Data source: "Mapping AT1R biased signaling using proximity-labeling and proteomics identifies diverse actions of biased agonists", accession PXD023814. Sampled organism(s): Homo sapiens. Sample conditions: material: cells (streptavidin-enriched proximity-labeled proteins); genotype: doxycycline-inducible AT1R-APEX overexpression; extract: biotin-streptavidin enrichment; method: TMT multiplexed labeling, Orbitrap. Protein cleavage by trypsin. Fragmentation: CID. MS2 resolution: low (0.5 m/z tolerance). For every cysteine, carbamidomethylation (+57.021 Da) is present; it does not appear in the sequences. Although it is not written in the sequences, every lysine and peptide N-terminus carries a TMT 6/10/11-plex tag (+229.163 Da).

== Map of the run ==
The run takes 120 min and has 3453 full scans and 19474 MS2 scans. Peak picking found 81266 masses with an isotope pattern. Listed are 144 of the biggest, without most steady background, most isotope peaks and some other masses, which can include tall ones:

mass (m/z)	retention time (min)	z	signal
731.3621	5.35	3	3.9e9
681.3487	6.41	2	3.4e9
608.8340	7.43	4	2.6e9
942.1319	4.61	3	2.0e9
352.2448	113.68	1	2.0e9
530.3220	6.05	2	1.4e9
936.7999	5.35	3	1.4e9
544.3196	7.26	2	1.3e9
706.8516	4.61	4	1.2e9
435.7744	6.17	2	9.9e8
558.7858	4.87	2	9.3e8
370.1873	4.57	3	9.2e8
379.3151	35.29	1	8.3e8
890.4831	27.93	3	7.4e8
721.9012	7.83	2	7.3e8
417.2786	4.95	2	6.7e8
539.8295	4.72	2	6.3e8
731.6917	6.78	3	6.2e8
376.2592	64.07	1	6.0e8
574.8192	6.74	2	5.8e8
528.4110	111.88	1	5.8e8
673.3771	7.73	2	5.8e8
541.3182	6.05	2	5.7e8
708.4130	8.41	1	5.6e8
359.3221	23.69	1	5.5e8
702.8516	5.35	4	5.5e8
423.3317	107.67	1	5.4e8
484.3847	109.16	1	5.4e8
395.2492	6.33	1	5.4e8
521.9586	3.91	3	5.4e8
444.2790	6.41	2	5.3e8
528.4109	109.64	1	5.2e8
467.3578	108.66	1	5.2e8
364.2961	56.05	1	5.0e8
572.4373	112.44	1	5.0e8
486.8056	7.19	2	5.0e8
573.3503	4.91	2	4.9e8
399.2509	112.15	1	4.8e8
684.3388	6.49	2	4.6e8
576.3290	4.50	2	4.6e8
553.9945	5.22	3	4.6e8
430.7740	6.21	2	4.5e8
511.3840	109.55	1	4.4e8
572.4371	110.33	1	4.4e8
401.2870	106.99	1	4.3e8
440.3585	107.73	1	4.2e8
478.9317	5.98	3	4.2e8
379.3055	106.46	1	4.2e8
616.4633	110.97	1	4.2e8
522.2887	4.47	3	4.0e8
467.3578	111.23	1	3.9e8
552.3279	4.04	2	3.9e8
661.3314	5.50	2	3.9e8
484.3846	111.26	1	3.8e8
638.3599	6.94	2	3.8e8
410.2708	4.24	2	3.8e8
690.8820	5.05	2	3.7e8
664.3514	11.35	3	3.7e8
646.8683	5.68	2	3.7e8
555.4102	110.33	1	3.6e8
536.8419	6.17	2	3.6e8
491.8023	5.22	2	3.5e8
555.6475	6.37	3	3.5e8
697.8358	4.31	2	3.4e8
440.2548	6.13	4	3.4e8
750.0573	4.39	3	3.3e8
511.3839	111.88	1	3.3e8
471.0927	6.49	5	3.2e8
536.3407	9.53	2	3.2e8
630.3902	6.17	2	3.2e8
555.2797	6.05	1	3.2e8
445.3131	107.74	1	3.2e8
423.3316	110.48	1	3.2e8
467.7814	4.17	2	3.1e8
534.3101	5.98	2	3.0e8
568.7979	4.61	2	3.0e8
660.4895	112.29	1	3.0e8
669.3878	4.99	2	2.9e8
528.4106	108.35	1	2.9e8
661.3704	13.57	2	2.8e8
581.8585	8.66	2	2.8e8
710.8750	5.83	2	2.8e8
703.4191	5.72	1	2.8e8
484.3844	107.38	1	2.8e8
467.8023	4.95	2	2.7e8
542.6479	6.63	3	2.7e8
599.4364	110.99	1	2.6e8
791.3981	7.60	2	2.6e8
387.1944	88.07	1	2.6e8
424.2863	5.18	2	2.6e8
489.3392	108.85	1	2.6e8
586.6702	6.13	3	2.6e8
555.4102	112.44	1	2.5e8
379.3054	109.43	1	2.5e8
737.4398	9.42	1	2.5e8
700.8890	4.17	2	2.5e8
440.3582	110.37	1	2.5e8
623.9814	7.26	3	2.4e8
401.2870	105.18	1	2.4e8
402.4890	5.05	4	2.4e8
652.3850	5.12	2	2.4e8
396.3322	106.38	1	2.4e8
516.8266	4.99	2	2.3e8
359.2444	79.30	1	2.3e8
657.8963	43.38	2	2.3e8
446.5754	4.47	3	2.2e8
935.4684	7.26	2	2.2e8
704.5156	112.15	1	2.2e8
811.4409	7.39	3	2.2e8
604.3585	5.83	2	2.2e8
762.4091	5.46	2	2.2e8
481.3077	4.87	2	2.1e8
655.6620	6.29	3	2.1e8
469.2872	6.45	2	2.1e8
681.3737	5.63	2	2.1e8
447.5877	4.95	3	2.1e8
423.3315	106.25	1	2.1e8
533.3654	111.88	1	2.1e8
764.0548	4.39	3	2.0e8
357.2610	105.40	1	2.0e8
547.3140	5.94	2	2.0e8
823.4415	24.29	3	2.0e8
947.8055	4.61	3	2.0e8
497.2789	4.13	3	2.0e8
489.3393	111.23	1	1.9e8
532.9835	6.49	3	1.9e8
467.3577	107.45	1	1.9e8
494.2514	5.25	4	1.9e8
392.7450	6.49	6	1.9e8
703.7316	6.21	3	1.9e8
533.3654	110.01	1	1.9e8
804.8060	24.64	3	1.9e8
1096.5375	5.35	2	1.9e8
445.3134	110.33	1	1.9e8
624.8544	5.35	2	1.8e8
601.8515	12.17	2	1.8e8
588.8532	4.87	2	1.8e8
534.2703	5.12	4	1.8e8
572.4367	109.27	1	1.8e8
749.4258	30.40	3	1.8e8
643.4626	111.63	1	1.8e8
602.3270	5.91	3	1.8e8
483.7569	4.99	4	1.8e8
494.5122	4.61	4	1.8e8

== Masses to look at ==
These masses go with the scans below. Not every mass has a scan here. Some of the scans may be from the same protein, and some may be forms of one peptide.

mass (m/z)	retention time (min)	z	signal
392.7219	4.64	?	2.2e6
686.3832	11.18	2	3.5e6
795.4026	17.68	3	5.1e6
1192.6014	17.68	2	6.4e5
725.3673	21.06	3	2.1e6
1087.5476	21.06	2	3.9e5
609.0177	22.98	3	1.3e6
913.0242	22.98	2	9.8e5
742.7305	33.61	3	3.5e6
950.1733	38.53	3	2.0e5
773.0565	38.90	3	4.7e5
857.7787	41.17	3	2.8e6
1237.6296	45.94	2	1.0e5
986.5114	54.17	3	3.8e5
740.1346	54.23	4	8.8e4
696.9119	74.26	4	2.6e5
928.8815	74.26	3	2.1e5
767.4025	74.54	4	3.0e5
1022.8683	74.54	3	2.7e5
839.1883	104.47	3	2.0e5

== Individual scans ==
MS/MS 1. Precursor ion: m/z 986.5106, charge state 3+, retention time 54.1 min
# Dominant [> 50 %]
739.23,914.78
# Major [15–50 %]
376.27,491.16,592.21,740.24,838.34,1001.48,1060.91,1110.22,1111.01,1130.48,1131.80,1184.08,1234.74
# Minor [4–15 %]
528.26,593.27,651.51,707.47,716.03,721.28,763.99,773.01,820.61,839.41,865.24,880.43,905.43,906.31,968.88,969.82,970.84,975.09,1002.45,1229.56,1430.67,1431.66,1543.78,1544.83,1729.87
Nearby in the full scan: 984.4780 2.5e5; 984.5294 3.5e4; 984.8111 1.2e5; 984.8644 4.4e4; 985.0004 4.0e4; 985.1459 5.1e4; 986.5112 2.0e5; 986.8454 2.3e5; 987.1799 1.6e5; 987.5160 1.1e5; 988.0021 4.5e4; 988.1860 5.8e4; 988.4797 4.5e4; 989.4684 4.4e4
Sequence: AQVNTSDLNEELGQVEYVFTDK 99%
Peak assignments: y1+ at 376.27 | y2+ at 491.16 | b3+ at 528.26 | y3+ at 592.21 | y3+ iso1 at 593.27 | b10++ at 651.51 | b11++ at 716.03 | y4-H2O+ at 721.28 | y4+ at 739.23 | y4+ iso1 at 740.24 | y5+ at 838.34 | y5+ iso1 at 839.41 | b14++ at 865.24 | b15-H2O++ at 905.43 | b15++ at 914.78 | b16-H2O++ at 969.82 | y6+ at 1001.48 | y6+ iso1 at 1002.45 | b17++ at 1060.91 | b18++ at 1110.22 | y7+ at 1130.48 | b19++ at 1184.08 | y8+ at 1229.56 | b11+ at 1430.67 | b11+ iso1 at 1431.66 | b12+ at 1543.78 | b12+ iso1 at 1544.83

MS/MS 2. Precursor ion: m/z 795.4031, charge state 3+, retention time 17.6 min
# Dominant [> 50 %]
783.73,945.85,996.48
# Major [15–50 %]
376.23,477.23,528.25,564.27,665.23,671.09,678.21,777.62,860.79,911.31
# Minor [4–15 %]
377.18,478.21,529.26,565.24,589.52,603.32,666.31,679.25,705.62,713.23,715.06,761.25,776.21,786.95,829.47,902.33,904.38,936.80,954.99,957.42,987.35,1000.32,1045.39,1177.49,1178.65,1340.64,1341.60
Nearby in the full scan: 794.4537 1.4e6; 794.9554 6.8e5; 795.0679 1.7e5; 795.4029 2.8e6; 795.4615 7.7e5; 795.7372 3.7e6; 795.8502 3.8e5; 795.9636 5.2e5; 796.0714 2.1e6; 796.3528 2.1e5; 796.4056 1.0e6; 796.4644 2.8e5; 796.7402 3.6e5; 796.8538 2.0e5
Sequence: ITSFPESEGYSYETSTK 99%
Peak assignments: y1+ at 376.23 | y1+ iso1 at 377.18 | y2+ at 477.23 | y2+ iso1 at 478.21 | y3+ at 564.27 | y3+ iso1 at 565.24 | b9++ at 589.52 | y4+ at 665.23 | y4+ iso1 at 666.31 | b10++ at 671.09 | b4+ at 678.21 | b4+ iso1 at 679.25 | b12-H2O++ at 786.95 | b13++ at 860.79 | b6+ at 904.38 | b14++ at 911.31 | b15-H2O++ at 945.85 | y6+ at 957.42 | b9+ at 1177.49 | b10+ at 1340.64

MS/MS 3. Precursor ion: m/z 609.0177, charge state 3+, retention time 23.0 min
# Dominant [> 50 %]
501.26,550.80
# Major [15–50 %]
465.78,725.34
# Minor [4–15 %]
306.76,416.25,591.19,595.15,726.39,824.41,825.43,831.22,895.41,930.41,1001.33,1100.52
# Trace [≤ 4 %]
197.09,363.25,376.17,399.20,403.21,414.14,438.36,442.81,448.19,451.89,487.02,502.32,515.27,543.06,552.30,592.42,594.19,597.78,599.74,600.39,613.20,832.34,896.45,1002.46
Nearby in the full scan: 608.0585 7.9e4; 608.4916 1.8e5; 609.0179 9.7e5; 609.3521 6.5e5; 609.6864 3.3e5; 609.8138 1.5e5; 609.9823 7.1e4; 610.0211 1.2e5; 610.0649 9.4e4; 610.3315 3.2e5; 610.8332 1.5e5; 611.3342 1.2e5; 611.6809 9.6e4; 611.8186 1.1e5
Sequence: EQTADGVAVIPVLQR 99%
Peak assignments: y5++ at 306.76 | y6++ at 363.25 | y3-NH3+ at 399.20 | y3+ at 416.25 | y8++ at 448.19 | b7++ at 465.78 | b2+ at 487.02 | b8++ at 501.26 | y4+ at 515.27 | b9++ at 550.80 | y5-H2O+ at 594.19 | y5-NH3+ at 595.15 | y6+ at 725.34 | y6+ iso1 at 726.39 | y7+ at 824.41 | y7+ iso1 at 825.43 | b6+ at 831.22 | b6+ iso1 at 832.34 | y8+ at 895.41 | y8+ iso1 at 896.45 | b7+ at 930.41 | b8+ at 1001.33 | b8+ iso1 at 1002.46 | b9+ at 1100.52

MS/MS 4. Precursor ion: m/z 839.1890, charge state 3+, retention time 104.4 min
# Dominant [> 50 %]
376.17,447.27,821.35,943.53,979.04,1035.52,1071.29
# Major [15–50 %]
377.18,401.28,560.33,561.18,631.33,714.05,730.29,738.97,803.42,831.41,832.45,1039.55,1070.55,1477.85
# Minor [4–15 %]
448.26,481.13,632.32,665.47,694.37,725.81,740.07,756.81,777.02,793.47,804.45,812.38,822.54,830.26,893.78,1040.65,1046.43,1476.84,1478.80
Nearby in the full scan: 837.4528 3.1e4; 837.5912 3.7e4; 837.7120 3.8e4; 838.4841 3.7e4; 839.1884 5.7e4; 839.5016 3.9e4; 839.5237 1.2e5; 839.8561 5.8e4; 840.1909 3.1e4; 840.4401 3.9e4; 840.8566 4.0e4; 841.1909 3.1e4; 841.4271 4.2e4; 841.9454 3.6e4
Sequence: LLYLVPACIGFPVLVALAK 90%
Peak assignments: y1+ at 376.17 | y1+ iso1 at 377.18 | y2+ at 447.27 | y2+ iso1 at 448.26 | y3+ at 560.33 | y3+ iso1 at 561.18 | y4+ at 631.33 | y4+ iso1 at 632.32 | b10++ at 665.47 | b11++ at 738.97 | a5+ at 803.42 | b5+ at 831.41 | b5+ iso1 at 832.45 | b14++ at 893.78 | b15++ at 943.53 | b16++ at 979.04 | b17++ at 1035.52 | y8+ at 1039.55 | y8+ iso1 at 1040.65 | b18++ at 1070.55 | b11+ at 1476.84

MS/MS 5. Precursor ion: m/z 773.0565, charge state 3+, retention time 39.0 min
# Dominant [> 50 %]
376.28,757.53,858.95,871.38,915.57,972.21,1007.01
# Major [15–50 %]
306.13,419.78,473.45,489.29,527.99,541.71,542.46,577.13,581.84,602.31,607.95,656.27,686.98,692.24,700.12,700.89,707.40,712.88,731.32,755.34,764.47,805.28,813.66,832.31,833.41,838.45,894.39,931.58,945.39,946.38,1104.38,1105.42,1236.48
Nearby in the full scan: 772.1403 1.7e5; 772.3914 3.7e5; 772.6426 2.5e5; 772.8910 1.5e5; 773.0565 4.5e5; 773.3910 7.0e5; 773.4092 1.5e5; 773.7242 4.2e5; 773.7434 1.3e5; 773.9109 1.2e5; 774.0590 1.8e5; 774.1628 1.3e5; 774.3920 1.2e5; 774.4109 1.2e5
Sequence: ETPQFLHMGEIIDGVDMR 99%
Peak assignments: y2+ at 306.13 | b6++ at 473.45 | b7++ at 541.71 | y5+ at 577.13 | y12++ at 686.98 | y6+ at 692.24 | b10++ at 700.12 | y7+ at 805.28 | b12++ at 813.66 | b5+ at 832.31 | b13++ at 871.38 | b6+ at 945.39 | b6+ iso1 at 946.38 | y10+ at 1104.38

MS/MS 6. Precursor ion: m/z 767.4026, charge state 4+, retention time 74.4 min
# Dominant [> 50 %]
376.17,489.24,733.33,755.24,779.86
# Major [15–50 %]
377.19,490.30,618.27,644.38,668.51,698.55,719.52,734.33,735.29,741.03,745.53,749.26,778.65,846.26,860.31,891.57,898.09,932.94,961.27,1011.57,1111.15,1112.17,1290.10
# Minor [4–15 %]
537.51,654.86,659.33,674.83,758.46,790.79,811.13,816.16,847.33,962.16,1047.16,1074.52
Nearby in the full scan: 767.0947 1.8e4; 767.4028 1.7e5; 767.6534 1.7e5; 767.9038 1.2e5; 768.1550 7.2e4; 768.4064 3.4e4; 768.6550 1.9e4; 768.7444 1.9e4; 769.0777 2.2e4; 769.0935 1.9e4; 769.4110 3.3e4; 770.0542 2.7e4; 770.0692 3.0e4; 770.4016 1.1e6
Sequence: LDGETTDLQDQIAELQAQIDELK plus a sodium ion in place of a proton (+21.982 Da), site not determined 90%
Peak assignments: y1+ at 376.17 | y1+ iso1 at 377.19 | y2+ at 489.24 | y2+ iso1 at 490.30 | y3+ at 618.27 | b4+ at 644.38 | y10++ at 719.52 | y4+ at 733.33 | y4+ iso1 at 734.33 | y11++ at 755.24 | b12++ at 779.86 | b6+ or y5+ at 846.26 | y14++ at 932.94 | b7+ at 961.27 | b7+ iso1 at 962.16 | b16++ at 1011.57 | b17++ at 1047.16 | b8+ at 1074.52 | y17++ or b18++ at 1111.15 | b21++ at 1290.10

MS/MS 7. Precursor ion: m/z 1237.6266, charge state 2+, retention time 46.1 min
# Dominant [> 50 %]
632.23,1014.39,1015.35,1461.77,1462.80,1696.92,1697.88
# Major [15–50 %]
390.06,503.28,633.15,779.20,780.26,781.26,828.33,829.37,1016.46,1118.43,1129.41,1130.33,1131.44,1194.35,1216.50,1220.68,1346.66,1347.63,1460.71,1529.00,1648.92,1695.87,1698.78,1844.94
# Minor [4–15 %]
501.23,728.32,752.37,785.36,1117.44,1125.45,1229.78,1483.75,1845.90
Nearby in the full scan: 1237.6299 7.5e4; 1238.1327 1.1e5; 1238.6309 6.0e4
Sequence: CIEFPAGLIDDGETPEAAALR 99%
Peak assignments: b1+ at 390.06 | y5+ at 501.23 | b2+ at 503.28 | b3+ at 632.23 | b4+ at 779.20 | y8+ at 828.33 | y10+ at 1014.39 | b8+ at 1117.44 | y11+ at 1129.41 | b11+ at 1460.71 | y17+ at 1695.87 | b15+ at 1844.94 | b15+ iso1 at 1845.90

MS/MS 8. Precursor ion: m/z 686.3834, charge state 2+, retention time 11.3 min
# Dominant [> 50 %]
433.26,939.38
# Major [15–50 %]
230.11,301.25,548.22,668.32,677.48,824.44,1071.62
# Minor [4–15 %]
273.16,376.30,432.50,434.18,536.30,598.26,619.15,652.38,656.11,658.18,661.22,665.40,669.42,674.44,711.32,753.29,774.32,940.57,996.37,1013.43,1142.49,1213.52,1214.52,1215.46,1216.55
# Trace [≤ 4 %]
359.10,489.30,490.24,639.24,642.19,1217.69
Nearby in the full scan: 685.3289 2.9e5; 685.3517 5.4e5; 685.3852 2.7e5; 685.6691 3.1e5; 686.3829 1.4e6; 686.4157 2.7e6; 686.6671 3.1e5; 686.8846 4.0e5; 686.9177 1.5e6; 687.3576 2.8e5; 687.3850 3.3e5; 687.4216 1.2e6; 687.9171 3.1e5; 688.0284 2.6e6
Sequence: EMETYLK 99%
Peak assignments: b1+ at 359.10 | y1+ at 376.30 | y5-H2O++ at 433.26 | y2+ at 489.30 | b3+ at 619.15 | y3+ at 652.38 | precursor-H2O++ at 677.48 | y4+ at 753.29 | b6+ at 996.37 | y6+ at 1013.43

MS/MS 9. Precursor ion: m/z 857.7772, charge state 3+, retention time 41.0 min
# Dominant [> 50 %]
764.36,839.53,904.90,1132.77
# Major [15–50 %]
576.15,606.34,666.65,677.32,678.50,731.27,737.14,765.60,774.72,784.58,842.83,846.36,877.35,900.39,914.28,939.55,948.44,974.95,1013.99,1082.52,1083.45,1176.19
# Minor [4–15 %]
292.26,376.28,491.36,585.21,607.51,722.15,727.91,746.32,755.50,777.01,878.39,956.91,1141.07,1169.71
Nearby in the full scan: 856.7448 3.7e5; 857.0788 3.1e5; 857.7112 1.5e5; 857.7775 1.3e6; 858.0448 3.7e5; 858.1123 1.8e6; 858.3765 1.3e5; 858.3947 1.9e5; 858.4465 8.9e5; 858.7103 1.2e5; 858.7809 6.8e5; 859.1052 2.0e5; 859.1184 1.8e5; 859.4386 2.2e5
Sequence: SPPLIGSESAYESFLSADDK 90%
Peak assignments: y1+ at 376.28 | y2+ at 491.36 | b10++ at 585.21 | y3+ at 606.34 | y3+ iso1 at 607.51 | b11++ at 666.65 | y4+ at 677.32 | y4+ iso1 at 678.50 | b12++ at 731.27 | y5-H2O+ at 746.32 | y5+ at 764.36 | b13++ at 774.72 | y13++ at 846.36 | y6+ at 877.35 | y6+ iso1 at 878.39 | b15++ at 904.90 | b16++ at 948.44 | y16++ at 974.95

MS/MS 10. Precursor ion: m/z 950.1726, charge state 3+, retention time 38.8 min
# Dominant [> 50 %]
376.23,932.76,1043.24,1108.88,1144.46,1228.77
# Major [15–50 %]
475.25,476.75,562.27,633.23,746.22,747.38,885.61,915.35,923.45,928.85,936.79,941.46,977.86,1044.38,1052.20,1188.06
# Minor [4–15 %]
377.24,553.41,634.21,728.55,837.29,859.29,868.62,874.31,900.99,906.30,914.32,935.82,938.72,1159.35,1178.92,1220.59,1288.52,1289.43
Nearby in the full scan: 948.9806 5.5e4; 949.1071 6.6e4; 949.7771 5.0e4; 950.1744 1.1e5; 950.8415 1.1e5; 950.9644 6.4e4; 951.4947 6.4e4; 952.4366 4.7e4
Sequence: QEAASTGPGMEPETTATTILASVK 90%
Peak assignments: y1+ at 376.23 | y1+ iso1 at 377.24 | y2+ at 475.25 | y3+ at 562.27 | y4+ at 633.23 | y4+ iso1 at 634.21 | y5+ at 746.22 | y5+ iso1 at 747.38 | b15++ at 859.29 | b7+ at 874.31 | b16-H2O++ at 885.61 | b17-H2O++ at 935.82 | b19-H2O++ at 1043.24 | b19++ at 1052.20 | b20++ at 1108.88 | b21++ at 1144.46 | b10+ at 1159.35 | b22++ at 1188.06 | b11+ at 1288.52 | b11+ iso1 at 1289.43

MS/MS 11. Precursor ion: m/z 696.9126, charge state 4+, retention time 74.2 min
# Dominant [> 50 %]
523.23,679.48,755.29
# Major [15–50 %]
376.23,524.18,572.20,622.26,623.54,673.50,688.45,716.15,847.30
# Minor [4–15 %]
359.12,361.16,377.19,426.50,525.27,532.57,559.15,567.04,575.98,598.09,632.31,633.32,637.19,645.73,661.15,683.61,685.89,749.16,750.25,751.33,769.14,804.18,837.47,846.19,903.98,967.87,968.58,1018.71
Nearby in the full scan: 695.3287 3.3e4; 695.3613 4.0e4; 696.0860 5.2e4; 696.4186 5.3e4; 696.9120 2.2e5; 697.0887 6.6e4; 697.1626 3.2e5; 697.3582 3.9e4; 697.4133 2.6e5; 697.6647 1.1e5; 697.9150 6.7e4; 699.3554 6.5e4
Sequence: FLIIPLHSLMPTVNQTQVFK 99%
Peak assignments: y1-NH3+ at 359.12 | y1+ at 376.23 | y2+ at 523.23 | y2+ iso1 at 524.18 | b8++ at 575.98 | y3+ at 622.26 | b9++ at 632.31 | b4+ at 716.15 | b13-H2O++ at 837.47 | b14++ at 903.98

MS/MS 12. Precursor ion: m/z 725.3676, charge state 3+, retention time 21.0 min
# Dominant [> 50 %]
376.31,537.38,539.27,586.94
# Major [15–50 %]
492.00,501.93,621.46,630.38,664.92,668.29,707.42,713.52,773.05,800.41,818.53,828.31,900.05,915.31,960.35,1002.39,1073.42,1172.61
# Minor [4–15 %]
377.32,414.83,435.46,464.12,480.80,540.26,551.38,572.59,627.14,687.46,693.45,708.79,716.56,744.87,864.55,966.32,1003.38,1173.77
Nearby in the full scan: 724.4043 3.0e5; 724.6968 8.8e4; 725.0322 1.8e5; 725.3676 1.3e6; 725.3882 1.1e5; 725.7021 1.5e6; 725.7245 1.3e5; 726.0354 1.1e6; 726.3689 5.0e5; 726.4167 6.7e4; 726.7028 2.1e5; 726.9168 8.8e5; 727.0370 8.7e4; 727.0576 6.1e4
Sequence: QDVDLCLVSSCEYK 99%
Peak assignments: y1+ at 376.31 | y1+ iso1 at 377.32 | y4++ at 414.83 | b6++ at 480.80 | y6++ at 501.93 | b7++ at 537.38 | y2+ at 539.27 | y2+ iso1 at 540.26 | y7++ at 551.38 | b8++ at 586.94 | b9-H2O++ at 621.46 | b9++ at 630.38 | b10-H2O++ at 664.92 | y3+ at 668.29 | b11-H2O++ or y10++ at 744.87 | b5+ at 800.41 | b12++ at 818.53 | y4+ at 828.31 | b13++ at 900.05 | y5+ at 915.31 | b6+ at 960.35 | y6+ at 1002.39 | y6+ iso1 at 1003.38 | b7+ at 1073.42 | b8+ at 1172.61 | b8+ iso1 at 1173.77

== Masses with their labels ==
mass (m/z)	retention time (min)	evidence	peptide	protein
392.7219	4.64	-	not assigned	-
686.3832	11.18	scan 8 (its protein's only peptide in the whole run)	EMETYLK	SERINC3 (rests on one peptide)
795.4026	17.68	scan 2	ITSFPESEGYSYETSTK	MAP1B
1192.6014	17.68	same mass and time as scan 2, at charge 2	ITSFPESEGYSYETSTK	MAP1B
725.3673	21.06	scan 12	QDVDLCLVSSCEYK	MAP1B
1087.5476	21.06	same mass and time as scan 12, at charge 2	QDVDLCLVSSCEYK	MAP1B
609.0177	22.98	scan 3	EQTADGVAVIPVLQR	NUDT5
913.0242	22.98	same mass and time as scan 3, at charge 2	EQTADGVAVIPVLQR	NUDT5
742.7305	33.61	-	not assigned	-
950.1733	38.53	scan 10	QEAASTGPGMEPETTATTILASVK	PKP4
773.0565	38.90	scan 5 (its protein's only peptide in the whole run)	ETPQFLHMGEIIDGVDMR	CEMIP2 (rests on one peptide)
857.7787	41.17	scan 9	SPPLIGSESAYESFLSADDK	MAP1B
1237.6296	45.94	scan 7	CIEFPAGLIDDGETPEAAALR	NUDT5
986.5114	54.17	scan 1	AQVNTSDLNEELGQVEYVFTDK	ATP11B
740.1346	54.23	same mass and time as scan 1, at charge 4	AQVNTSDLNEELGQVEYVFTDK	ATP11B
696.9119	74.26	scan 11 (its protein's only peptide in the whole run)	FLIIPLHSLMPTVNQTQVFK	DHX36 (rests on one peptide)
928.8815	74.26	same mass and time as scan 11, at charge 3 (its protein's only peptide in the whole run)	FLIIPLHSLMPTVNQTQVFK	DHX36 (rests on one peptide)
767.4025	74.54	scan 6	LDGETTDLQDQIAELQAQIDELK and a sodium ion in place of a proton (+21.982 Da), position not fixed by the fragments	MYH10
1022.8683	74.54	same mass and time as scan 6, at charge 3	LDGETTDLQDQIAELQAQIDELK and a sodium ion in place of a proton (+21.982 Da), position not fixed by the fragments	MYH10
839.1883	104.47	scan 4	LLYLVPACIGFPVLVALAK	HM13

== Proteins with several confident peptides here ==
- Scans 2, 9 and 12: 3 peptides of Microtubule-associated protein 1B (MAP1B, P46821). These scans cover residues 1400-1419, 2014-2030 and 2078-2091 of its 2468 residues.
- Scans 3 and 7: 2 peptides of ADP-sugar pyrophosphatase (NUDT5, Q9UKK9). These scans cover residues 56-70 and 91-111 of its 219 residues.